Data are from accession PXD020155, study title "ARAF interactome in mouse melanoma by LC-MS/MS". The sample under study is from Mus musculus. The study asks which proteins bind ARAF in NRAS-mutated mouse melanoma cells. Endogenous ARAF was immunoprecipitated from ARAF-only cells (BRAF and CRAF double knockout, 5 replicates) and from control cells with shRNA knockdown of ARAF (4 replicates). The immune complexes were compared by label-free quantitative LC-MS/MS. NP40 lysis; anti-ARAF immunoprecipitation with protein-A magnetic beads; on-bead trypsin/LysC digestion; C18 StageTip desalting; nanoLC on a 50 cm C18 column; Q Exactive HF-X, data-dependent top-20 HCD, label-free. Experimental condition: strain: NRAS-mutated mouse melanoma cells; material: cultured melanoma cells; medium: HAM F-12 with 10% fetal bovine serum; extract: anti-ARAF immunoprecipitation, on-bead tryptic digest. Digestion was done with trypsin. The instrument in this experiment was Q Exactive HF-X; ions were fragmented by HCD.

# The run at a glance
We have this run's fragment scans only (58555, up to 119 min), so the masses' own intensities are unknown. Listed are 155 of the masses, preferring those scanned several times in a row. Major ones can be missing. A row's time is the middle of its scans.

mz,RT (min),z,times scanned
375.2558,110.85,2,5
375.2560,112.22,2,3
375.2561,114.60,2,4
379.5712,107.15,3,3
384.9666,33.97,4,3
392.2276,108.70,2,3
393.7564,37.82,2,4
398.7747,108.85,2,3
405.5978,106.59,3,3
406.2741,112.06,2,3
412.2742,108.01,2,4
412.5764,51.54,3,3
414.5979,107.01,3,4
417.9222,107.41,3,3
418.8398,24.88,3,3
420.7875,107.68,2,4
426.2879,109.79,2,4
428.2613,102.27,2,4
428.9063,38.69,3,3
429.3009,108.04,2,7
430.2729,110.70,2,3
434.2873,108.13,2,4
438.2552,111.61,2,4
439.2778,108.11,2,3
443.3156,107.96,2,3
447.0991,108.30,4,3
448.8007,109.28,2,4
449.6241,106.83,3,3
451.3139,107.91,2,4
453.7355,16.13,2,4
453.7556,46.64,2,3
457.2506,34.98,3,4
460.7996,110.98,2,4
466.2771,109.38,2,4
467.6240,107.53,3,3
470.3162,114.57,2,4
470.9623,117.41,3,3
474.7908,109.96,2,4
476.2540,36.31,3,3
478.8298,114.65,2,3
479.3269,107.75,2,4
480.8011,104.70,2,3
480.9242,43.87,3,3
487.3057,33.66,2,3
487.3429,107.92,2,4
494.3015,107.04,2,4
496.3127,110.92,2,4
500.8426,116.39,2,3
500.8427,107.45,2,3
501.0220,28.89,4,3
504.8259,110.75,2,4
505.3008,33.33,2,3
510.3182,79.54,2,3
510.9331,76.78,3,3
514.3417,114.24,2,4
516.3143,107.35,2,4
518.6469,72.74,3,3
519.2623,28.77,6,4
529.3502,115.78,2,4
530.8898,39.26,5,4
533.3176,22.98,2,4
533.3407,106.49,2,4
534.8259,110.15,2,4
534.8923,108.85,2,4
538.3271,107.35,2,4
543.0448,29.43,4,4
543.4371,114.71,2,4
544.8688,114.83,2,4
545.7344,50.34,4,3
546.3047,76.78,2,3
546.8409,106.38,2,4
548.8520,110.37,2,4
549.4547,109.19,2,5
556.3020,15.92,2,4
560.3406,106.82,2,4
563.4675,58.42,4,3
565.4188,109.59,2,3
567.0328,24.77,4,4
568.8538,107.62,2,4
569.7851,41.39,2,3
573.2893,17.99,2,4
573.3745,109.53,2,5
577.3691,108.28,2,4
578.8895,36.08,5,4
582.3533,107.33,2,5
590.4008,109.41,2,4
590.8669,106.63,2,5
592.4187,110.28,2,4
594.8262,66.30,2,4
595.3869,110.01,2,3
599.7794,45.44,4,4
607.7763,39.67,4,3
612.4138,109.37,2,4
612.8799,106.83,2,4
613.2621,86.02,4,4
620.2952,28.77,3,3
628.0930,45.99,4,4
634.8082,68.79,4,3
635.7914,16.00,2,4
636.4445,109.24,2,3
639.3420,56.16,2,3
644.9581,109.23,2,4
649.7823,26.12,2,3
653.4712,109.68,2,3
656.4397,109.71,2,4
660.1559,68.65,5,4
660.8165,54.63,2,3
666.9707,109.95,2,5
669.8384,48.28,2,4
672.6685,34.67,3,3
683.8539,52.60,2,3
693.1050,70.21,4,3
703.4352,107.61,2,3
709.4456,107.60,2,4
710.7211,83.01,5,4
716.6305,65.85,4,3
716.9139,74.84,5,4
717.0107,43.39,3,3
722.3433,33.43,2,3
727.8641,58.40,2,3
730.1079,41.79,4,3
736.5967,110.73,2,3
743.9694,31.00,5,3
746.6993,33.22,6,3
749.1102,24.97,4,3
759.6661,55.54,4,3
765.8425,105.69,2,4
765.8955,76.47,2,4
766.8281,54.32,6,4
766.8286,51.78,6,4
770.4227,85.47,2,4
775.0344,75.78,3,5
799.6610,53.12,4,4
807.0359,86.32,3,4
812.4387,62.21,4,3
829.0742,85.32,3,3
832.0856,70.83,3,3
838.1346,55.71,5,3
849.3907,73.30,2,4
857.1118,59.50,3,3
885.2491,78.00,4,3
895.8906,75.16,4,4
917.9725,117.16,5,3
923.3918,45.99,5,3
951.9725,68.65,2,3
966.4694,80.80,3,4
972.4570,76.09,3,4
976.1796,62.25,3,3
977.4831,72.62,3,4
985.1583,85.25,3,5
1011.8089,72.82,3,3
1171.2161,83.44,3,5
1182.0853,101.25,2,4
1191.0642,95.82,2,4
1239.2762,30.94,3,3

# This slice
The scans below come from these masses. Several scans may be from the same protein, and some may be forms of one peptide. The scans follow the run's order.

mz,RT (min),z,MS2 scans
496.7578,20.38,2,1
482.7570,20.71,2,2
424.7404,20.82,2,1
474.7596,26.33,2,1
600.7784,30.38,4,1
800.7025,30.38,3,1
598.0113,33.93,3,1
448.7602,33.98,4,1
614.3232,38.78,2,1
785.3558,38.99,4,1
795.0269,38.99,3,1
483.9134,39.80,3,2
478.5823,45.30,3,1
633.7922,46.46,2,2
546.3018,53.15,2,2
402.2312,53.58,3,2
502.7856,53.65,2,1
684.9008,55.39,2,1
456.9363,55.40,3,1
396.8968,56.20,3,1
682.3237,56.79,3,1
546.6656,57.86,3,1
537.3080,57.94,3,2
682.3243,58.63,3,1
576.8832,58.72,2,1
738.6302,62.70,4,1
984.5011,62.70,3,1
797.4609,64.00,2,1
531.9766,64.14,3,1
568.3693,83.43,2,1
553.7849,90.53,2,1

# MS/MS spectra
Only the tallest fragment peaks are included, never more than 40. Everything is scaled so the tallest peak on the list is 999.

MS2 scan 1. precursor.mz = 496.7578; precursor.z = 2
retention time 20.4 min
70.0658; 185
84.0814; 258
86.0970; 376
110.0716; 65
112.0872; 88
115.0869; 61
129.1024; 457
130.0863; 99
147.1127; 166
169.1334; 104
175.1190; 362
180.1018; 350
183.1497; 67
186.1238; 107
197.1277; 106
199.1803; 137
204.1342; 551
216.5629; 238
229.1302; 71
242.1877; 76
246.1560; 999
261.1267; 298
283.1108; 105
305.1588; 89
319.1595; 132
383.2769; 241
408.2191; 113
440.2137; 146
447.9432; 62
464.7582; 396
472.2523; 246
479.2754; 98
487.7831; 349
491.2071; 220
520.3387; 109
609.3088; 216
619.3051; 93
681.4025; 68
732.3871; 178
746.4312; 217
Fragment annotation: {"y1 +K": 147.11, "y2 +G": 204.13, "y3 +D": 319.16, "y5 +GD": 491.21, "y6 +K": 619.31, "y7 +L": 732.39, "y8^2+ +M(ox)": 440.21, "b2 +LM(ox)": 261.13, "y1-H2O": 129.10, "y1-NH3": 130.09, "y2-H2O": 186.12, "y8-CH4SO^2+": 408.22, "b2-CH4SO": 197.13, "precursor-CH4SO^2+": 464.76, "imm(K-NH3)": 84.08, "imm(L/I)": 86.10}
Candidates, best first:
- LM(ox)LKGDDGK [near certain, 99%]
From: A-kinase anchoring protein 17A (Akap17a, A0AAA9WW07)

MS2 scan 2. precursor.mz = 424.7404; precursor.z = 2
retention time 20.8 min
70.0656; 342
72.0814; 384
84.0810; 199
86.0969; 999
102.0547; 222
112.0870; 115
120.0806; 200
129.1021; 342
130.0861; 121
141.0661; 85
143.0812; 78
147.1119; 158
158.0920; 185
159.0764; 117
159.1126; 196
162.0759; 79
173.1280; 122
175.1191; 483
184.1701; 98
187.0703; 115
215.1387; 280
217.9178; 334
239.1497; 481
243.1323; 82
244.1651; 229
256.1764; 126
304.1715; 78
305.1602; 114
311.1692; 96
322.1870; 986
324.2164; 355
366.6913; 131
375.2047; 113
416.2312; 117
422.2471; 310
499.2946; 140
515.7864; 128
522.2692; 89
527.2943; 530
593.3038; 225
Fragment annotation: {"y1 +R": 175.12, "y2 +F": 322.19, "y4 +AE": 522.27, "y5 +A": 593.30, "y6^2+ +R": 375.20, "b2 +VR": 256.18, "b5 +AAE": 527.29, "y1-NH3": 158.09, "y2-NH3": 305.16, "y6-NH3^2+": 366.69, "b2-NH3": 239.15, "a5": 499.29, "precursor-NH3^2+": 416.23, "int(AA)": 143.08, "imm(V)": 72.08, "imm(E)": 102.05, "imm(R-NH3)": 112.09, "imm(F)": 120.08}
Candidates, best first:
- VRAAEFR [near certain, 98%]
From: A-kinase anchoring protein 17A (Akap17a, A0AAA9WW07)

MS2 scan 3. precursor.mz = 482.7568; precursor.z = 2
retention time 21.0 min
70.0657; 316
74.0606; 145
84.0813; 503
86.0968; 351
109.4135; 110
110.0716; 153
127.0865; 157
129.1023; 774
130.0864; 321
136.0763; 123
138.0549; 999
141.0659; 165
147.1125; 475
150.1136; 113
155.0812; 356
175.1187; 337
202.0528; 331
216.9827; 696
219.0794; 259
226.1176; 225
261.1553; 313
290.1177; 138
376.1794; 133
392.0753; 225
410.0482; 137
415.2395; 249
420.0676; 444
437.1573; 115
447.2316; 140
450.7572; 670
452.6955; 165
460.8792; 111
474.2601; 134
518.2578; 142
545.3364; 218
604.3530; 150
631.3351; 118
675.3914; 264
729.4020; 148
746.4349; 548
Fragment annotation: {"y1 +K": 147.11, "y5": 604.35, "y6 +A": 675.39, "y7 +A": 746.43, "y8^2+ +M(ox)": 447.23, "b2 +AM(ox)": 219.08, "b3 +A": 290.12, "y1-H2O": 129.10, "y1-NH3": 130.09, "y7-NH3": 729.40, "y8-CH4SO^2+": 415.24, "b2-CH4SO": 155.08, "b3-CH4SO": 226.12, "precursor-CH4SO^2+": 450.76, "imm(K-NH3)": 84.08, "imm(L/I)": 86.10}
Candidates, best first:
- AM(ox)AALRGMK [near certain, 99%]
From: A-kinase anchoring protein 17A (Akap17a, A0AAA9WW07)

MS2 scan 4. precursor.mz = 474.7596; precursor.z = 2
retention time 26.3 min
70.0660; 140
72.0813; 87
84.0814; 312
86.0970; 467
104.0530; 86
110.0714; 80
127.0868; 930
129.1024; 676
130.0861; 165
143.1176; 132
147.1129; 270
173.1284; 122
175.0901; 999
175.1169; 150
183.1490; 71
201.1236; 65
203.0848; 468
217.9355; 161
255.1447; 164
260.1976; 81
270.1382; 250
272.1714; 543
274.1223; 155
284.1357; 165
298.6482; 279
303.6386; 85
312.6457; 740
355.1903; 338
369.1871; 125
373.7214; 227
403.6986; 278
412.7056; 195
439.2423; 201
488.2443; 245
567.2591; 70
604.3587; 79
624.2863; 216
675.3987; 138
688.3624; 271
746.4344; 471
Compared with scan 3, the neutral mass is about 15.99 Da lighter. Recurring here: scan 3's y1, y5, y6 and y7. Shifted by that mass, divided by the ion's charge: that scan's b2 to 203.08, b3 to 274.12, y8^2+ to 439.24.
Fragment annotation: {"y1 +K": 147.11, "y5": 604.36, "y6 +A": 675.40, "y7 +A": 746.43, "y7^2+": 373.72, "y8^2+ +M": 439.24, "b2 +AM": 203.08, "b3 +A": 274.12, "y1-H2O": 129.10, "y1-NH3": 130.09, "a2": 175.09, "imm(K-NH3)": 84.08, "imm(L/I)": 86.10, "imm(M)": 104.05}
Candidates, best first:
- AMAALRGMK [near certain, 99%]
From: A-kinase anchoring protein 17A (Akap17a, A0AAA9WW07)

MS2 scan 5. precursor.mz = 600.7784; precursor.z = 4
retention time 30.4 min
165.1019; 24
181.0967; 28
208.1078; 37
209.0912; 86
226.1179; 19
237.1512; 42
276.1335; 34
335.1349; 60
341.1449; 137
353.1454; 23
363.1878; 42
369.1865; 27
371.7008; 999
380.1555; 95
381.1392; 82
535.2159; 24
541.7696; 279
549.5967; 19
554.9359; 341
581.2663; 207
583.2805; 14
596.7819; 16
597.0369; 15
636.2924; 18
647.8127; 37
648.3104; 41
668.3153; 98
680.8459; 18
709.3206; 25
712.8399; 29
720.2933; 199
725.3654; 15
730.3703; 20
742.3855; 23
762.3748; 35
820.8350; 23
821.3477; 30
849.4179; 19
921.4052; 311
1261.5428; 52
Fragment annotation: {"y4^2+": 237.15, "y7^2+ +PGD": 371.70, "y11^2+": 541.77, "y13^2+ +PD": 647.81, "y16^3+ +PRD": 554.94, "y20^3+": 668.32, "b2 +QP": 226.12, "y7-NH3": 725.37, "y7-NH3^2+": 363.19, "b2-H2O": 208.11, "b2-NH3": 209.09, "b4-H2O": 380.16, "b4-NH3": 381.14, "b6-NH3": 535.22, "b8-H2O": 720.29, "b17-NH3^2+": 821.35, "int(DPGA)": 341.14, "int(DPR)": 369.19, "int(PRDPD)": 581.27, "y13^2+ iso1": 648.31}
Candidates, best first:
- QPGDPGADPRDPDPGADPGDRAAR [very likely, 90%]
From: A-kinase anchoring protein 17A (Akap17a, A0AAA9WW07)

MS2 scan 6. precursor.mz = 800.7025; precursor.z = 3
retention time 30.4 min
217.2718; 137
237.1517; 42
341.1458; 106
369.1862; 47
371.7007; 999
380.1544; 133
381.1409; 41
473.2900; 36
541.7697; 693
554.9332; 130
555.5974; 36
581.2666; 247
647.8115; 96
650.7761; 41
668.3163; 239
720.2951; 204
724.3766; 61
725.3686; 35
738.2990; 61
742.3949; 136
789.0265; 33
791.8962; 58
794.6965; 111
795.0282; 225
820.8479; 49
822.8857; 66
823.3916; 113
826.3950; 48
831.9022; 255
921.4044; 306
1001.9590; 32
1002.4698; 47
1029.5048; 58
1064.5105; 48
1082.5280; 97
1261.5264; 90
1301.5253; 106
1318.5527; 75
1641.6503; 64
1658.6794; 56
The same neutral mass as scan 5, in a different charge state and at about the same time. Shared peaks include that scan's y4^2+, y7^2+, y11^2+ and y13^2+.
Fragment annotation: {"y4": 473.29, "y4^2+": 237.15, "y7 +PGD": 742.39, "y7^2+": 371.70, "y11": 1082.53, "y11^2+": 541.77, "y13^2+ +PD": 647.81, "y16^2+ +PRD": 831.90, "y20^2+": 1001.96, "b8": 738.30, "b13": 1318.55, "b17": 1658.68, "y7-H2O": 724.38, "y7-NH3": 725.37, "y11-H2O": 1064.51, "y16-H2O^2+": 822.89, "y16-NH3^2+": 823.39, "b4-H2O": 380.15, "b4-NH3": 381.14, "b8-H2O": 720.30, "b13-NH3": 1301.53, "b13-H2O^2+": 650.78, "b17-NH3": 1641.65, "b17-H2O^2+": 820.85, "precursor-H2O^3+": 794.70, "precursor-NH3^3+": 795.03, "int(DPGA)": 341.15, "int(DPR)": 369.19, "int(PRDPD)": 581.27}
Candidates, best first:
- QPGDPGADPRDPDPGADPGDRAAR [very likely, 90%]
From: A-kinase anchoring protein 17A (Akap17a, A0AAA9WW07)

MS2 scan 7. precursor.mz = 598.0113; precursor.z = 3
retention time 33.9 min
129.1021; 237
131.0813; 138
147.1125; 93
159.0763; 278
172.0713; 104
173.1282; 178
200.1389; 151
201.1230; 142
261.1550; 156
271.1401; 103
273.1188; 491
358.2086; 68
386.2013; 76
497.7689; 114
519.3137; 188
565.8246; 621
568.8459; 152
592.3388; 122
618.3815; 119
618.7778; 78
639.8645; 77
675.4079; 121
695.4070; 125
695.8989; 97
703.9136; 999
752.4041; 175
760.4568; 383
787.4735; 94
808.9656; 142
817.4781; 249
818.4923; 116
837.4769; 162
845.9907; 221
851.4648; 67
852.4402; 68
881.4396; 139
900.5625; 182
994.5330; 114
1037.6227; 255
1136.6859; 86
Fragment annotation: {"y1 +K": 147.11, "y2 +N": 261.16, "y2^2+": 131.08, "y6": 787.47, "y7 +I": 900.56, "y8 +H": 1037.62, "y8^2+": 519.31, "y9 +V": 1136.69, "y9^2+": 568.85, "y10^2+ +V": 618.38, "y11^2+ +N": 675.41, "y12^2+ +G": 703.91, "y13^2+ +L": 760.46, "y14^2+ +N": 817.48, "y15^2+ +G": 845.99, "b2 +TG": 159.08, "b3 +N": 273.12, "b4 +L": 386.20, "y1-H2O": 129.10, "y12-NH3^2+": 695.41, "y14-NH3^2+": 808.97, "y15-NH3^2+": 837.48, "a4": 358.21, "precursor-NH3^3+": 592.34, "int(GN)": 172.07, "int(GNV)": 271.14}
Candidates, best first:
- TGNLGNVVHIERLKNK [near certain, 99%]
From: Ribosomal protein eL22-like 1 (Rpl22l1, Q9D7S7)

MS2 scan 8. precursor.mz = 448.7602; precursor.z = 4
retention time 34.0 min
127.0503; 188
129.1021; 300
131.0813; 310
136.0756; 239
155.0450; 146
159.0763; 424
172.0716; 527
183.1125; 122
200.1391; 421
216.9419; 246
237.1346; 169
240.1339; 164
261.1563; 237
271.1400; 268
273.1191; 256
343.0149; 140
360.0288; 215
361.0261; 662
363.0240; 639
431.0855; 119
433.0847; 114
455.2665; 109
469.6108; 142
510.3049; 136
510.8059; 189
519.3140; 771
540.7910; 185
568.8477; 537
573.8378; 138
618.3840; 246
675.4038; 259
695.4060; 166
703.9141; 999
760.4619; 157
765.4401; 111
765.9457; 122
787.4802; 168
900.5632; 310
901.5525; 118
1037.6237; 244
Same neutral mass as scan 7, in a different charge state and at about the same time. Recurring here: that scan's y7, y8, y8^2+, y9^2+, y10^2+, y11^2+, y12^2+ and y13^2+.
Fragment annotation: {"y2 +NK": 261.16, "y2^2+": 131.08, "y6": 787.48, "y7 +I": 900.56, "y8 +H": 1037.62, "y8^2+": 519.31, "y9^2+ +V": 568.85, "y10^2+ +V": 618.38, "y11^2+ +N": 675.40, "y12^2+ +G": 703.91, "y12^3+": 469.61, "y13^2+ +L": 760.46, "b2 +TG": 159.08, "b3 +N": 273.12, "y1-H2O": 129.10, "y8-H2O^2+": 510.30, "y8-NH3^2+": 510.81, "y12-NH3^2+": 695.41, "int(GN)": 172.07, "int(VH)": 237.13, "int(GNV)": 271.14}
Candidates, best first:
- TGNLGNVVHIERLKNK [near certain, 99%]
From: Ribosomal protein eL22-like 1 (Rpl22l1, Q9D7S7)

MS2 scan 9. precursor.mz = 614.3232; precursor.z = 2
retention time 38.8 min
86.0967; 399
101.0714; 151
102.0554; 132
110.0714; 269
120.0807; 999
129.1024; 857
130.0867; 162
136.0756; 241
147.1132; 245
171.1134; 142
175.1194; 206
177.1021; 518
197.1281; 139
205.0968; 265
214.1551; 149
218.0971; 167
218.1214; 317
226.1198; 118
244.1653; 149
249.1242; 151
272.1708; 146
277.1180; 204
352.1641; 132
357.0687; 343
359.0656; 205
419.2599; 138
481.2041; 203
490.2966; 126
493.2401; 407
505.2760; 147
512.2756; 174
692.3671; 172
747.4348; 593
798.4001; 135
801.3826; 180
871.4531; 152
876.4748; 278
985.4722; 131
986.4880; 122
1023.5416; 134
Fragment annotation: {"y1 +K": 147.11, "y4 +SKG": 419.26, "y5 +A": 490.30, "y8 +GSI": 747.43, "y9 +E": 876.47, "y10 +F": 1023.54, "y10^2+": 512.28, "b2 +GF": 205.10, "b3 +F": 352.16, "b4 +E": 481.20, "y1-H2O": 129.10, "y1-NH3": 130.09, "a2": 177.10, "int(FE-CO)": 249.12, "int(FE)": 277.12, "imm(L/I)": 86.10, "imm(E)": 102.06, "imm(F)": 120.08}
Candidates, best first:
- GFFEGSIASKGK [near certain, 99%]
From: Coatomer subunit alpha (Copa, Q8CIE6)

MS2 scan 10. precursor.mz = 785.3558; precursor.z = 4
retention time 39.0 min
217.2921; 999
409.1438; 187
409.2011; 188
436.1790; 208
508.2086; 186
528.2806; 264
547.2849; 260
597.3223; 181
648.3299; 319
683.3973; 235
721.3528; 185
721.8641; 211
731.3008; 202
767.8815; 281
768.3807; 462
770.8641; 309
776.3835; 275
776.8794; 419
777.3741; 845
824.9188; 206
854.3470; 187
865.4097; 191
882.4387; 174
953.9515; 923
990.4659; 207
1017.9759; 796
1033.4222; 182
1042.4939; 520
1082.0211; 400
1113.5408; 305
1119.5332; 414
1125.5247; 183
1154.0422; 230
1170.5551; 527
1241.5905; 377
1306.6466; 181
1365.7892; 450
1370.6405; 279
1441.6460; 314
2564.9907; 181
Fragment annotation: {"y5": 547.28, "y6 +T": 648.33, "y7 +E": 777.37, "y11": 1119.53, "y15^2+": 767.88, "y19^2+": 953.95, "y21^2+ +GA": 1017.98, "y23^2+ +GA": 1082.02, "y24^2+ +S": 1125.52, "y25^2+ +G": 1154.04, "b8": 731.30, "b12": 1033.42, "y15^2+ iso1": 768.38}
Candidates, best first:
- QTGSDNAGTGSGAGAGSDITEGKGDAVETGSEVR [very likely, 90%]
From: A-kinase anchoring protein 17A (Akap17a, A0AAA9WW07)

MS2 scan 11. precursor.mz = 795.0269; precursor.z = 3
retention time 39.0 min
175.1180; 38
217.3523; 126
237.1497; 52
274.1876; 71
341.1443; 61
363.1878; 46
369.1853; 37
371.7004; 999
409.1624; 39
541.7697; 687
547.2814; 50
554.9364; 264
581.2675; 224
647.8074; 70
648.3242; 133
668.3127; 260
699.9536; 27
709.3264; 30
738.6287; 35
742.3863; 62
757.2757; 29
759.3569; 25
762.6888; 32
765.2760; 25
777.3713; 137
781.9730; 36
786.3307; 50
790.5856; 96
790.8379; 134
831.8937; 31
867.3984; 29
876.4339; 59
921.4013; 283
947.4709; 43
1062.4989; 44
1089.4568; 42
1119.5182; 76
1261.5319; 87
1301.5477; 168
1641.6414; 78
Compared with scan 5, this peptide measures about 17.03 Da lighter. The peaks in common include that scan's y4^2+, y7^2+, y11^2+ and y13^2+.
Fragment annotation: {"y1 +R": 175.12, "y4^2+ +RAA": 237.15, "y7 +PGD": 742.39, "y7^2+": 371.70, "y11^2+": 541.77, "y13^2+ +PD": 647.81, "y16^2+ +PRD": 831.89, "b11": 1089.46, "b13 +PD": 1301.55, "y7-NH3^2+": 363.19, "int(DPGA)": 341.14, "int(DPR)": 369.19, "int(PRDPD)": 581.27}
Candidates, best first:
- (pyro)-QPGDPGADPRDPDPGADPGDRAAR [very likely, 90%]
From: A-kinase anchoring protein 17A (Akap17a, A0AAA9WW07)

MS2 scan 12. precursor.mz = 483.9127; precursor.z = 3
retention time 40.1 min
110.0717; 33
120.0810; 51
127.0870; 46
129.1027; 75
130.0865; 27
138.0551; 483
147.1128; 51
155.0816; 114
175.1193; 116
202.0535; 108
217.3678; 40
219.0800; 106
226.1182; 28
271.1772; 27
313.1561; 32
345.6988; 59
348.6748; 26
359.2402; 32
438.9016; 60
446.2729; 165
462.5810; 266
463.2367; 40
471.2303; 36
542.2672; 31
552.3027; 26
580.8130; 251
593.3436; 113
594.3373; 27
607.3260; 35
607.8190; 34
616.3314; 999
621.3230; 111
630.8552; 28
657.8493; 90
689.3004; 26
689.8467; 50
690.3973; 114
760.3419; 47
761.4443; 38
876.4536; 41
Fragment annotation: {"y1 +R": 175.12, "y3 +AL": 359.24, "y4 +S": 446.27, "y5 +F": 593.34, "y6 +P": 690.40, "y6^2+": 345.70, "y8 +DA": 876.45, "y10^2+ +AR": 552.30, "y11^2+ +G": 580.81, "y12^2+ +A": 616.33, "y13^2+ +M(ox)": 689.85, "b2 +AM(ox)": 219.08, "b7": 689.30, "b8 +A": 760.34, "y2-NH3": 271.18, "y12-H2O^2+": 607.33, "y12-NH3^2+": 607.82, "y13-CH4SO^2+": 657.85, "b2-CH4SO": 155.08, "b3-CH4SO": 226.12, "precursor-CH4SO^3+": 462.58, "imm(F)": 120.08}
Candidates, best first:
- AM(ox)AGARDAPFSALR [near certain, 99%]
From: A-kinase anchoring protein 17A (Akap17a, A0AAA9WW07)

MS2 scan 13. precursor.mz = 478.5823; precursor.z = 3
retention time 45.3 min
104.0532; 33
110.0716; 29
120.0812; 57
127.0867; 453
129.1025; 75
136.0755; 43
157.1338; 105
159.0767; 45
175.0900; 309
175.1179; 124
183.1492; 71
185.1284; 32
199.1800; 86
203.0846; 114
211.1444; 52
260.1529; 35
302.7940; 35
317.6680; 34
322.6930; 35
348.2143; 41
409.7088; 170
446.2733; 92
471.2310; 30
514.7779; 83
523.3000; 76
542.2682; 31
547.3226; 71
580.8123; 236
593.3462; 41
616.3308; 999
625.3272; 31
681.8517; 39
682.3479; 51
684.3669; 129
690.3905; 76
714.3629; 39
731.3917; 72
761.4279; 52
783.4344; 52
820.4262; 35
Relative to scan 12, the neutral mass is about 15.99 Da lighter. The peaks in common include scan 12's y1, y4, y5, y6, y11^2+ and y12^2+. Moved by the same mass, divided by the ion's charge: scan 12's b2 to 203.08, y13^2+ to 681.85.
Fragment annotation: {"y1 +R": 175.12, "y4 +SAL": 446.27, "y5 +F": 593.35, "y6 +P": 690.39, "y7 +A": 761.43, "y11^2+": 580.81, "y12^2+ +A": 616.33, "y13^2+ +M": 681.85, "b2 +AM": 203.08, "a2": 175.09, "int(AL-CO)": 157.13, "int(SA)": 159.08, "int(AL)": 185.13, "imm(M)": 104.05, "imm(F)": 120.08, "y13^2+ iso1": 682.35}
Candidates, best first:
- AMAGARDAPFSALR [near certain, 99%]
From: A-kinase anchoring protein 17A (Akap17a, A0AAA9WW07)

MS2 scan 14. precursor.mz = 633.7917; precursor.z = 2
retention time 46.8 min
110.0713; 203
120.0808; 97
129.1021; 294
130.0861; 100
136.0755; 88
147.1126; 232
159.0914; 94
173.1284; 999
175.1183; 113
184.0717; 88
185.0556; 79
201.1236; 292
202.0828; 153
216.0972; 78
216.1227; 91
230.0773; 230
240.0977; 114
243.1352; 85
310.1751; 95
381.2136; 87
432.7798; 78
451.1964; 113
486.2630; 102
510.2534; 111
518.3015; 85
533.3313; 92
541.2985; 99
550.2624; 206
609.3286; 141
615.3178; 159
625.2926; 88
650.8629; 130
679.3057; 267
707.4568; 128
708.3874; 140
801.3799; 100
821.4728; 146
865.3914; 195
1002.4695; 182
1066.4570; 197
Fragment annotation: {"y1 +R": 175.12, "y3 +M(ox)E": 451.20, "y4 +V": 550.26, "y5 +E": 679.31, "y6 +W": 865.39, "y8 +SN": 1066.46, "b2 +SI": 201.12, "y4-CH4SO": 486.26, "a2": 173.13, "imm(W)": 159.09}
Candidates, best first:
- SISNWEVM(ox)ER [near certain, 99%]
From: A-kinase anchoring protein 17A (Akap17a, A0AAA9WW07)

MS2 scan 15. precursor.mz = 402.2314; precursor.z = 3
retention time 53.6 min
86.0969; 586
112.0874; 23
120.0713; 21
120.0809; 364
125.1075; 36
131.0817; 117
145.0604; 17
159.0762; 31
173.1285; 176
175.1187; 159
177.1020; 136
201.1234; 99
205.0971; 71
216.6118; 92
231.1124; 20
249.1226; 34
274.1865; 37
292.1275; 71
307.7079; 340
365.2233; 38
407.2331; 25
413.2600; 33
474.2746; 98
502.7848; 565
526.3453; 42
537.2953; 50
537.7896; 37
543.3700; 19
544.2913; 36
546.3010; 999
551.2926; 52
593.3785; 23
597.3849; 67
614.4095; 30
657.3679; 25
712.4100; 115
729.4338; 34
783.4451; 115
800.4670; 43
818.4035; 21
Fragment annotation: {"y1 +R": 175.12, "y2 +V": 274.19, "y4 +LR": 543.37, "y5 +A": 614.41, "y5^2+": 307.71, "y6 +D": 729.43, "y6^2+": 365.22, "y7 +A": 800.47, "y8^2+ +F": 474.27, "y9^2+ +G": 502.78, "y10^2+ +S": 546.30, "b2 +LS": 201.12, "y3-NH3": 413.26, "y4-NH3": 526.35, "y5-NH3": 597.38, "y6-NH3": 712.41, "y7-NH3": 783.45, "y10-H2O^2+": 537.30, "y10-NH3^2+": 537.79, "a2": 173.13, "int(SG)": 145.06, "int(GF-CO)": 177.10, "int(GF)": 205.10, "int(SGF)": 292.13, "imm(L/I)": 86.10, "imm(R-NH3)": 112.09, "imm(F)": 120.08}
Candidates, best first:
- LSGFADALRVR [near certain, 99%]
From: A-kinase anchoring protein 17A (Akap17a, A0AAA9WW07)

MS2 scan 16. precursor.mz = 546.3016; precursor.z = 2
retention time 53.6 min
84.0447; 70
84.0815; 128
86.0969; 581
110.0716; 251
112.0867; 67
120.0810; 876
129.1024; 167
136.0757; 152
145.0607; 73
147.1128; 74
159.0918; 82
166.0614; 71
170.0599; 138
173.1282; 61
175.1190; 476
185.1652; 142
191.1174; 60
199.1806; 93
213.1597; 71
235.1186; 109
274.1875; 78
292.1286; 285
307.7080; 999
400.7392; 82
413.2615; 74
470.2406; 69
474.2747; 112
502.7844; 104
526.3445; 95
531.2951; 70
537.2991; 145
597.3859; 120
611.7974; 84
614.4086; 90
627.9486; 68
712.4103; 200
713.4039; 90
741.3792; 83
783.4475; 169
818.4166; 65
Compared with scan 15, the neutral mass is about 113.08 Da lighter. Recurring here: that scan's y1, y2, y5, y5^2+, y8^2+ and y9^2+.
Fragment annotation: {"y1 +R": 175.12, "y2 +V": 274.19, "y5 +ALR": 614.41, "y5^2+": 307.71, "y7^2+ +AD": 400.74, "y8^2+ +F": 474.27, "y9^2+ +G": 502.78, "b2 +SG": 145.06, "b3 +F": 292.13, "b8": 818.42, "y3-NH3": 413.26, "y4-NH3": 526.34, "y5-NH3": 597.39, "y6-NH3": 712.41, "y7-NH3": 783.45, "precursor-H2O^2+": 537.30, "imm(L/I)": 86.10, "imm(R-NH3)": 112.09, "imm(F)": 120.08}
Candidates, best first:
- SGFADALRVR [near certain, 99%]
From: A-kinase anchoring protein 17A (Akap17a, A0AAA9WW07)

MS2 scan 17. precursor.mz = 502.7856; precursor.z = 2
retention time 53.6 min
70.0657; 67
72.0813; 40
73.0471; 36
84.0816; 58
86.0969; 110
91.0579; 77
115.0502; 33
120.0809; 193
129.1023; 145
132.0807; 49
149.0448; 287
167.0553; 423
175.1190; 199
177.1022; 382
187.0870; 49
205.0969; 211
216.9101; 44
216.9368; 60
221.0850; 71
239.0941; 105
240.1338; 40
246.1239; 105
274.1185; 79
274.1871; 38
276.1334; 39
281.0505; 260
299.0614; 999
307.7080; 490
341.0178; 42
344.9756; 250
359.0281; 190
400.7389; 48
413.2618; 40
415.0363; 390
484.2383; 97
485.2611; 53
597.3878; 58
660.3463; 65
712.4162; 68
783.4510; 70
Compared with scan 16, the neutral mass is about 87.03 Da lighter. Shared peaks include scan 16's y1, y2, y5^2+ and y7^2+. Shifted by that mass: that scan's b3 to 205.10 (b2 here).
Fragment annotation: {"y1 +R": 175.12, "y2 +V": 274.19, "y5^2+ +ALR": 307.71, "y7^2+ +AD": 400.74, "b2 +GF": 205.10, "b3 +A": 276.13, "y3-NH3": 413.26, "y5-NH3": 597.39, "y6-NH3": 712.42, "y7-NH3": 783.45, "b2-H2O": 187.09, "a2": 177.10, "imm(V)": 72.08, "imm(L/I)": 86.10, "imm(F)": 120.08}
Candidates, best first:
- GFADALRVR [near certain, 99%]
From: A-kinase anchoring protein 17A (Akap17a, A0AAA9WW07)

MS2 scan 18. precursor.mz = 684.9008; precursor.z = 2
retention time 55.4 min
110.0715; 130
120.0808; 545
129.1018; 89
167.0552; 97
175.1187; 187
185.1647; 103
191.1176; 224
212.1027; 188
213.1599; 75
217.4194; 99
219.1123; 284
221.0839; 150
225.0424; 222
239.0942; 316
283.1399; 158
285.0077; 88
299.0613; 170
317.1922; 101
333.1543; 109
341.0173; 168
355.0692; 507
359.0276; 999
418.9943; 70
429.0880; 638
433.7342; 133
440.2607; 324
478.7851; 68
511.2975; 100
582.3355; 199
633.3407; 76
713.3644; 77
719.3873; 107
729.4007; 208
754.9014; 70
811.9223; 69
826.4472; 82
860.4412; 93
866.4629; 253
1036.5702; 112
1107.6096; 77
Fragment annotation: {"y1 +R": 175.12, "y3 +AA": 317.19, "y9^2+": 478.79, "b2 +LV": 213.16, "y7-NH3": 713.36, "y8-NH3": 826.45, "a2": 185.16}
Candidates, best first:
- LVAELLGRAEAAR [very likely, 90%]
From: A-kinase anchoring protein 17A (Akap17a, A0AAA9WW07)

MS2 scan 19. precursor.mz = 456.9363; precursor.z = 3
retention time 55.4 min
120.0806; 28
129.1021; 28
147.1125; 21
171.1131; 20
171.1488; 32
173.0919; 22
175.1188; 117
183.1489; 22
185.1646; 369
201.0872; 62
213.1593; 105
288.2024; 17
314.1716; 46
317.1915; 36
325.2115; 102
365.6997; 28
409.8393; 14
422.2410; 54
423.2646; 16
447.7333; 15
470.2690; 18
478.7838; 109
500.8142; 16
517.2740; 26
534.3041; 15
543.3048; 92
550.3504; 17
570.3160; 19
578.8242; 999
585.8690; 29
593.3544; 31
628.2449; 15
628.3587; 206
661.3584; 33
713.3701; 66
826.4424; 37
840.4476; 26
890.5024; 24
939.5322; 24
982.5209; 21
Same neutral mass as scan 18, in a different charge state and at about the same time. Shared peaks include that scan's b2, y1, y3 and y9^2+.
Fragment annotation: {"y1 +R": 175.12, "y3 +AA": 317.19, "y5 +AE": 517.27, "y7^2+ +GR": 365.70, "y8^2+ +L": 422.24, "y9^2+ +L": 478.78, "y10^2+ +E": 543.30, "y11^2+ +A": 578.82, "y12^2+ +V": 628.36, "b2 +LV": 213.16, "y7-NH3": 713.37, "y8-NH3": 826.44, "y9-NH3": 939.53, "y9-NH3^2+": 470.27, "y10-H2O^2+": 534.30, "y11-NH3^2+": 570.32, "a2": 185.16, "int(VA)": 171.11, "int(AE-CO)": 173.09, "int(AE)": 201.09, "int(AEL)": 314.17}
Candidates, best first:
- LVAELLGRAEAAR [near certain, 99%]
From: A-kinase anchoring protein 17A (Akap17a, A0AAA9WW07)

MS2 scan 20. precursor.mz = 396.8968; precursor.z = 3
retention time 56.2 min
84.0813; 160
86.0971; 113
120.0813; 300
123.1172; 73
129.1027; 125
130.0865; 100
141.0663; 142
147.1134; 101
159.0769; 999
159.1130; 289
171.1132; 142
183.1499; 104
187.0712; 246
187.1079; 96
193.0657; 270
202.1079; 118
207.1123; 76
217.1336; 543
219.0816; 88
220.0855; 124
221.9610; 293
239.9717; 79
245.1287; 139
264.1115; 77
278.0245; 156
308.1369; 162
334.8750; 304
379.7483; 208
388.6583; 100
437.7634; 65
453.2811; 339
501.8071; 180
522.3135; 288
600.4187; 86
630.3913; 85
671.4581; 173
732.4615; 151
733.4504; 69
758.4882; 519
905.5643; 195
Fragment annotation: {"y1 +K": 147.11, "y5": 600.42, "y6 +A": 671.46, "y7 +S": 758.49, "y7^2+": 379.75, "y8 +F": 905.56, "y8^2+": 453.28, "y9^2+ +P": 501.81, "y9^3+": 334.88, "b2 +DA": 187.07, "y1-H2O": 129.10, "y1-NH3": 130.09, "a2": 159.08, "int(PF-CO)": 217.13, "int(PF)": 245.13, "imm(K-NH3)": 84.08, "imm(L/I)": 86.10, "imm(F)": 120.08}
Candidates, best first:
- DAPFSALRIAK [near certain, 99%]
From: A-kinase anchoring protein 17A (Akap17a, A0AAA9WW07)

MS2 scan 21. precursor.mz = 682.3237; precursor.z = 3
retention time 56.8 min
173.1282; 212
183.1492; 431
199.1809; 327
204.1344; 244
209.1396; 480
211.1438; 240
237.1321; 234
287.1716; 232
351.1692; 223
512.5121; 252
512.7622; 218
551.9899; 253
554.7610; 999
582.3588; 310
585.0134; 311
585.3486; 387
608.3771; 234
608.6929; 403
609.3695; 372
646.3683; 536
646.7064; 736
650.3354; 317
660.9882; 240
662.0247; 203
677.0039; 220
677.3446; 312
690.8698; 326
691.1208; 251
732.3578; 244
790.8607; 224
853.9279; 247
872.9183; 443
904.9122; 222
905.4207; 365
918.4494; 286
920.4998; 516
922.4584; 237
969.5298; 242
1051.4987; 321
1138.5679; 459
Fragment annotation: {"y9^2+": 554.76, "y13^2+": 790.86, "y15^2+ +DI": 904.91, "b2 +HV": 237.13, "y15-CH4SO^2+": 872.92, "a2": 209.14, "precursor-CH4SO^3+": 660.99, "y15^2+ iso1": 905.42}
Candidates, best first:
- HVDIPM(ox)LDPYREEMAGR [very likely, 90%]
From: A-kinase anchoring protein 17A (Akap17a, A0AAA9WW07)

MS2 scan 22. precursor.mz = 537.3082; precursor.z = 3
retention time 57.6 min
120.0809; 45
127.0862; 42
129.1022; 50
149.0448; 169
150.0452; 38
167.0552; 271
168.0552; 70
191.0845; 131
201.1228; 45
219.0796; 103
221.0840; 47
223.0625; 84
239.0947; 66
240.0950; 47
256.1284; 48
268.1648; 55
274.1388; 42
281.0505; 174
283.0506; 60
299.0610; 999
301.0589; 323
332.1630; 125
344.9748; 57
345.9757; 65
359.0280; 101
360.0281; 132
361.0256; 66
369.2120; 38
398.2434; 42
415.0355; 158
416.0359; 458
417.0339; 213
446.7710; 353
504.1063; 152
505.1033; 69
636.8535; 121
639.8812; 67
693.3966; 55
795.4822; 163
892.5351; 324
Fragment annotation: {"y7": 795.48, "y7^2+": 398.24, "y8 +P": 892.54, "y8^2+": 446.77, "y12^2+": 639.88, "b2 +M(ox)A": 219.08, "b3 +I": 332.16, "y1-H2O": 129.10, "b3-CH4SO": 268.16, "a2": 191.08, "int(SVS-H2O)": 256.13, "int(SVS)": 274.14}
Candidates, best first:
- M(ox)AISVSLPPLRQPGK [very likely, 90%]
From: A-kinase anchoring protein 17A (Akap17a, A0AAA9WW07)

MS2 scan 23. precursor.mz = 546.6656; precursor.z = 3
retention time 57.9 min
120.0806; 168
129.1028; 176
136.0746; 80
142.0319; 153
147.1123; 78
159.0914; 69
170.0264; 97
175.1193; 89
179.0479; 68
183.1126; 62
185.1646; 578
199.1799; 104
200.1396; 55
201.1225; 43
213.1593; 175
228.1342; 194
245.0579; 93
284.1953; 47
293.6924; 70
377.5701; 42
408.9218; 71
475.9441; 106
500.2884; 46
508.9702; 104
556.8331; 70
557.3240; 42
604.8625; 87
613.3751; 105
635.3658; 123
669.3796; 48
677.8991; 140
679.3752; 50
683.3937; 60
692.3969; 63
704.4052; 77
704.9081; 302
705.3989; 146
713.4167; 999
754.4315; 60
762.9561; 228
Relative to scan 19, this peptide measures about 269.19 Da heavier. Shared peaks include scan 19's b2 and y1. Moved by the same mass, divided by the ion's charge: that scan's y7^2+ to 500.29 (y9^2+ here), y8^2+ to 556.83 (y10^2+ here), y9^2+ to 613.38 (y11^2+ here), y10^2+ to 677.90 (y12^2+ here), y11^2+ to 713.42 (y13^2+ here).
Fragment annotation: {"y1 +R": 175.12, "y5^2+": 293.69, "y9^2+": 500.29, "y10^2+ +L": 556.83, "y11^2+ +L": 613.38, "y12^2+ +E": 677.90, "y13^2+ +A": 713.42, "y13^3+": 475.94, "y14^2+ +V": 762.96, "y14^3+": 508.97, "b2 +LV": 213.16, "b3 +A": 284.20, "y11-NH3^2+": 604.86, "y12-NH3^2+": 669.38, "y13-H2O^2+": 704.41, "y13-NH3^2+": 704.91, "y14-NH3^2+": 754.43, "a2": 185.16}
Candidates, best first:
- LVAELLGRAEAARLR [near certain, 99%]
From: A-kinase anchoring protein 17A (Akap17a, A0AAA9WW07)

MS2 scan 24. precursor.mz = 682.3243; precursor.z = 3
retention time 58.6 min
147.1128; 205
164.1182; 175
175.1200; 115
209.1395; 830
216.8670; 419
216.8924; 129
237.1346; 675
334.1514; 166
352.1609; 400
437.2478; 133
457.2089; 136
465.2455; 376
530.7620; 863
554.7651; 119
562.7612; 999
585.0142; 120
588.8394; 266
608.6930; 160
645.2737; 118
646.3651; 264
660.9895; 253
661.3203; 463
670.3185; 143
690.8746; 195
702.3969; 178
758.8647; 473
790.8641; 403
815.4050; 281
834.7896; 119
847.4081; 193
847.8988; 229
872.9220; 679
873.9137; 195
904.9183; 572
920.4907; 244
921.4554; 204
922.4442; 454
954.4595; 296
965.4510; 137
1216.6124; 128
The same precursor as scan 21, but 2 min later. A modification may sit on another residue here, which would move the fragments between the two sites. Recurring here: that scan's b2, y13^2+ and y15^2+.
Fragment annotation: {"y1 +R": 175.12, "y9^2+": 562.76, "y13^2+": 790.86, "y14^2+ +I": 847.41, "y15^2+ +D": 904.92, "y16^2+ +V": 954.46, "b2 +HV": 237.13, "b3 +D": 352.16, "b4 +I": 465.25, "b8": 921.46, "y9-CH4SO^2+": 530.76, "y13-CH4SO^2+": 758.86, "y14-CH4SO^2+": 815.41, "y15-CH4SO^2+": 872.92, "b3-H2O": 334.15, "a2": 209.14, "a4": 437.25, "precursor-CH4SO^3+": 660.99, "int(DIPM)": 457.21, "precursor-CH4SO^3+ iso1": 661.32}
Candidates, best first:
- HVDIPMLDPYREEM(ox)AGR [very likely, 90%]
From: A-kinase anchoring protein 17A (Akap17a, A0AAA9WW07)

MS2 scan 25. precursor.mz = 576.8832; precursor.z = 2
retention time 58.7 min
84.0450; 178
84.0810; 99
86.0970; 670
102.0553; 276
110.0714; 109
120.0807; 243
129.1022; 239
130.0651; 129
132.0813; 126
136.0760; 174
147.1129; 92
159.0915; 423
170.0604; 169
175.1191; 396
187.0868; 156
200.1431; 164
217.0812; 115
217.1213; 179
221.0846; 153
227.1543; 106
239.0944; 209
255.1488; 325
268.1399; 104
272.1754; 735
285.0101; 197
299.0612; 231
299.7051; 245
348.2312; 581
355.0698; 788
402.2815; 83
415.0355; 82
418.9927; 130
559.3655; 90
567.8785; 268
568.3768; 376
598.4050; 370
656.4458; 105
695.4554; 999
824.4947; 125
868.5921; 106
Fragment annotation: {"y1 +R": 175.12, "y6": 656.45, "y8 +LV": 868.59, "b2-NH3": 268.14, "precursor-H2O^2+": 567.88, "precursor-NH3^2+": 568.38, "imm(Q-NH3)": 84.05, "imm(L/I)": 86.10}
Candidates, best first:
- QRLVALLLAR [very likely, 90%]
From: A-kinase anchoring protein 17A (Akap17a, A0AAA9WW07)
Apparently also in the isolation window: WIGSETDLEPPVVKR, charge 3, m/z 575.98; its peaks: y3 402.28, y5 598.41, y6 695.46, y7 824.49

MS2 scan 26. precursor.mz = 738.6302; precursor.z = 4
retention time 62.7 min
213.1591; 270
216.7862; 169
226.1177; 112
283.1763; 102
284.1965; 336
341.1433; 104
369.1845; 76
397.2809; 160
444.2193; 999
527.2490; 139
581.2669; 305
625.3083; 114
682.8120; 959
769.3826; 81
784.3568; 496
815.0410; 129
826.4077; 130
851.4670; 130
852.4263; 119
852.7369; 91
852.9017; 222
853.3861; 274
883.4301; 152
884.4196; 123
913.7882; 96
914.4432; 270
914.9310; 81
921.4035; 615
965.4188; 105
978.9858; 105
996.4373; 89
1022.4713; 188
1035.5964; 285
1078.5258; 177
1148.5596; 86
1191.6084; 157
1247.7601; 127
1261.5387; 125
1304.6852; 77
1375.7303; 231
Fragment annotation: {"y4": 444.22, "y8": 784.36, "y10 +PD": 996.44, "y13^2+ +PRD": 682.81, "y27^3+": 913.79, "b2 +LV": 213.16, "b3 +A": 284.20, "b4 +L": 397.28, "int(QP)": 226.12, "int(DPGA)": 341.14, "int(DPR)": 369.18, "int(PRDPD)": 581.27}
Candidates, best first:
- LVALLLARQPGDPGADPRDPDPGADPGDR [very likely, 90%]
From: A-kinase anchoring protein 17A (Akap17a, A0AAA9WW07)

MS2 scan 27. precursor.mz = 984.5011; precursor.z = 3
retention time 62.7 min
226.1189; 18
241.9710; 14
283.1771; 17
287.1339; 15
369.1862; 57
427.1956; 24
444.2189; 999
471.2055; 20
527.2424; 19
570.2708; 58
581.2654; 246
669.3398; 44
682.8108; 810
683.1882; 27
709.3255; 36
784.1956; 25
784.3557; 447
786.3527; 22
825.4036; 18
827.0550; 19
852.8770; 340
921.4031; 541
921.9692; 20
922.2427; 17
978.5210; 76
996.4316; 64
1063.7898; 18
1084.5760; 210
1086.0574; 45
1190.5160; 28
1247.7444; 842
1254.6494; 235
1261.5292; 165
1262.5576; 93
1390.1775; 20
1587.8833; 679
Same neutral mass as scan 26, in a different charge state and at about the same time. The peaks in common include that scan's y4, y8, y10 and y13^2+.
Fragment annotation: {"y4": 444.22, "y8": 784.36, "y10 +PD": 996.43, "y13^2+ +PRD": 682.81, "y17^2+": 852.88, "b12": 1247.74, "b16": 1587.88, "b19^2+ +PRD": 978.52, "b21^2+ +PD": 1084.58, "b25^2+": 1254.65, "y4-NH3": 427.20, "int(QP)": 226.12, "int(DPR)": 369.19, "int(PRDPD)": 581.27}
Candidates, best first:
- LVALLLARQPGDPGADPRDPDPGADPGDR [toss-up, 60%]
From: A-kinase anchoring protein 17A (Akap17a, A0AAA9WW07), if the peptide is right

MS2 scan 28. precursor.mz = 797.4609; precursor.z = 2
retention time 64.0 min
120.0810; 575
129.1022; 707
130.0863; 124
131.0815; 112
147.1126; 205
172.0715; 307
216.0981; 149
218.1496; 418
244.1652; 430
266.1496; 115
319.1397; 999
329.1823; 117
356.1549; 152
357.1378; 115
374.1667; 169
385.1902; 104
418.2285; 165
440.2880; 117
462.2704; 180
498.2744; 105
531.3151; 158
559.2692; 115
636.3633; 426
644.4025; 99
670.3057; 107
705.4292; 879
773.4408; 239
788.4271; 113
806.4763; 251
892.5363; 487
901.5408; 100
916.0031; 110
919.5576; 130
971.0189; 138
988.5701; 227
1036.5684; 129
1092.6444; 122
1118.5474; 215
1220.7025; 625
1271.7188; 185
Fragment annotation: {"y1 +K": 147.11, "y8": 892.54, "y10 +SL": 1092.64, "y1-H2O": 129.10, "y1-NH3": 130.09, "b4-H2O": 385.19}
Candidates, best first:
- MAISVSLPPLRQPGK [toss-up, 60%]
From: A-kinase anchoring protein 17A (Akap17a, A0AAA9WW07), if the peptide is right
Apparently also in the isolation window: NGFIQSLKDDPSVSKEILAEAK, charge 3, m/z 797.09; its peaks: b2 172.07, y2 218.15, b3 319.14, y4 418.23, y5 531.32, y6 644.40, y7 773.44, y8 901.54, y9 988.57, b10 1118.55, y12 1271.72

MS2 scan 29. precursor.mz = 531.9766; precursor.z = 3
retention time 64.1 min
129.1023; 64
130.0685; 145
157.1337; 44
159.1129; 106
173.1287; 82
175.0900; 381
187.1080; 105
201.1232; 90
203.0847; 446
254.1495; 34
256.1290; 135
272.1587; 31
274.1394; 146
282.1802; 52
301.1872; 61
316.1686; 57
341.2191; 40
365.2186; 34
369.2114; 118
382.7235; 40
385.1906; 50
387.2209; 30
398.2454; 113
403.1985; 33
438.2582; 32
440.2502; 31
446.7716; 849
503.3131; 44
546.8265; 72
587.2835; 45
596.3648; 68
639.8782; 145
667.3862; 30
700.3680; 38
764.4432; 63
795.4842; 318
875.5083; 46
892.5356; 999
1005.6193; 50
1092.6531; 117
Compared with scan 22, this peptide measures about 15.99 Da lighter. Recurring here: that scan's y7, y7^2+, y8, y8^2+ and y12^2+. Shifted by that mass: that scan's b2 to 203.08, b3 to 316.17.
Fragment annotation: {"y3 +PGK": 301.19, "y7": 795.48, "y7^2+": 398.25, "y8 +P": 892.54, "y8^2+": 446.77, "y9 +L": 1005.62, "y9^2+": 503.31, "y10 +S": 1092.65, "y10^2+": 546.83, "y11^2+ +V": 596.36, "y12^2+ +S": 639.88, "b2 +MA": 203.08, "b3 +I": 316.17, "b4 +S": 403.20, "y1-H2O": 129.10, "y2-NH3": 187.11, "y8-NH3": 875.51, "y8-NH3^2+": 438.26, "b4-H2O": 385.19, "a2": 175.09, "int(IS-CO)": 173.13, "int(IS)": 201.12, "int(AIS-H2O)": 254.15, "int(SVS-H2O)": 256.13, "int(AIS)": 272.16, "int(SVS)": 274.14, "int(ISVS)": 387.22}
Candidates, best first:
- MAISVSLPPLRQPGK [near certain, 99%]
From: A-kinase anchoring protein 17A (Akap17a, A0AAA9WW07)

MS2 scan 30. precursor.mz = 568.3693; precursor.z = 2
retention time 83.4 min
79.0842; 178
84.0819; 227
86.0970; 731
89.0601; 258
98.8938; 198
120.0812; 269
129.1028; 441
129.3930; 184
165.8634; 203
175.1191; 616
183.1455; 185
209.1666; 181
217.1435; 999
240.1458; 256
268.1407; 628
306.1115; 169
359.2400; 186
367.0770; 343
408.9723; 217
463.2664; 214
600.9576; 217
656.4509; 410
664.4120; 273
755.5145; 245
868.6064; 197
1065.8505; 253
Against scan 25, this peptide measures about 17.03 Da lighter. Recurring here: scan 25's y1, y6 and y8.
Fragment annotation: {"y1 +R": 175.12, "y3 +LA": 359.24, "y6 +ALL": 656.45, "y7 +V": 755.51, "y8 +L": 868.61, "b2 +(pyro)-QR": 268.14, "b6": 664.41, "b4-NH3": 463.27, "a2": 240.15, "imm(L/I)": 86.10}
Candidates, best first:
- (pyro)-QRLVALLLAR [near certain, 99%]
From: A-kinase anchoring protein 17A (Akap17a, A0AAA9WW07)

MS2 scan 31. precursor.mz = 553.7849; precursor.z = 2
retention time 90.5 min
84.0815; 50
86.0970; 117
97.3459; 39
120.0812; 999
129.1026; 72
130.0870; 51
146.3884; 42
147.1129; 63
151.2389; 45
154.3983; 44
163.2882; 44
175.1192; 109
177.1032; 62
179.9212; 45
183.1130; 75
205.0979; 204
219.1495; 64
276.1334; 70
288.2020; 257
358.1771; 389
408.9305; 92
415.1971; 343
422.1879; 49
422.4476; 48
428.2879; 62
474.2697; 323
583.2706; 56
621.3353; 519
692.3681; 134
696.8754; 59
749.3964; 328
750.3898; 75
Fragment annotation: {"y1 +R": 175.12, "y2 +I": 288.20, "y4 +GE": 474.27, "y5 +F": 621.34, "y6 +A": 692.37, "y7 +G": 749.40, "b3 +(pyro)-QVF": 358.18, "b4 +G": 415.20, "a2": 183.11, "int(FG-CO)": 177.10, "int(FG)": 205.10, "int(FGA)": 276.13, "imm(L/I)": 86.10, "imm(F)": 120.08}
Candidates, best first:
- (pyro)-QVFGAFGEIR [near certain, 99%]
From: A-kinase anchoring protein 17A (Akap17a, A0AAA9WW07)

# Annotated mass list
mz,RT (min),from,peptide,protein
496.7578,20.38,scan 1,LM(ox)LKGDDGK,Akap17a
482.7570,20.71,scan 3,AM(ox)AALRGMK,Akap17a
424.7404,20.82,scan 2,VRAAEFR,Akap17a
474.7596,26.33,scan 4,AMAALRGMK,Akap17a
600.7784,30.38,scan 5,QPGDPGADPRDPDPGADPGDRAAR,Akap17a
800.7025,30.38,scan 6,QPGDPGADPRDPDPGADPGDRAAR,Akap17a
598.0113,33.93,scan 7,TGNLGNVVHIERLKNK,Rpl22l1
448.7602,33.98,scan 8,TGNLGNVVHIERLKNK,Rpl22l1
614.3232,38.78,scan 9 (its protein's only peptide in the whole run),GFFEGSIASKGK,Copa (rests on one peptide)
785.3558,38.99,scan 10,QTGSDNAGTGSGAGAGSDITEGKGDAVETGSEVR,Akap17a
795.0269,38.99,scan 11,(pyro)-QPGDPGADPRDPDPGADPGDRAAR,Akap17a
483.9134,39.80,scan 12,AM(ox)AGARDAPFSALR,Akap17a
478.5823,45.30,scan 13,AMAGARDAPFSALR,Akap17a
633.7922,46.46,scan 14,SISNWEVM(ox)ER,Akap17a
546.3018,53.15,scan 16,SGFADALRVR,Akap17a
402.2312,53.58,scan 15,LSGFADALRVR,Akap17a
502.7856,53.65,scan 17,GFADALRVR,Akap17a
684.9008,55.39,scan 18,LVAELLGRAEAAR,Akap17a
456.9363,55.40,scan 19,LVAELLGRAEAAR,Akap17a
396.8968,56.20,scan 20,DAPFSALRIAK,Akap17a
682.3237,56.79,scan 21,HVDIPM(ox)LDPYREEMAGR,Akap17a
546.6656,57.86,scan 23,LVAELLGRAEAARLR,Akap17a
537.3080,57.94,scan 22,M(ox)AISVSLPPLRQPGK,Akap17a
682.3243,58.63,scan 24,HVDIPMLDPYREEM(ox)AGR,Akap17a
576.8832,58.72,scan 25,QRLVALLLAR,Akap17a
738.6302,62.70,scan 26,LVALLLARQPGDPGADPRDPDPGADPGDR,Akap17a
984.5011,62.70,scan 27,LVALLLARQPGDPGADPRDPDPGADPGDR (uncertain),"Akap17a, if the peptide is right"
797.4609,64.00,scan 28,MAISVSLPPLRQPGK (uncertain),"Akap17a, if the peptide is right"
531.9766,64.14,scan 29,MAISVSLPPLRQPGK,Akap17a
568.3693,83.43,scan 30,(pyro)-QRLVALLLAR,Akap17a
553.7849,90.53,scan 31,(pyro)-QVFGAFGEIR,Akap17a

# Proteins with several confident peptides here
- Scans 1, 2, 3, 4, 5, 6, 10, 11, 12, 13, 14, 15, 16, 17, 18, 19, 20, 21, 22, 23, 24, 25, 26, 29, 30 and 31: 18 peptides of A-kinase anchoring protein 17A (Akap17a, A0AAA9WW07). These scans cover residues 30-54, 57-73, 105-120, 232-258, 286-303, 431-445, 492-525 and 581-614 of its 717 residues. Scans 27 and 28 may belong here too.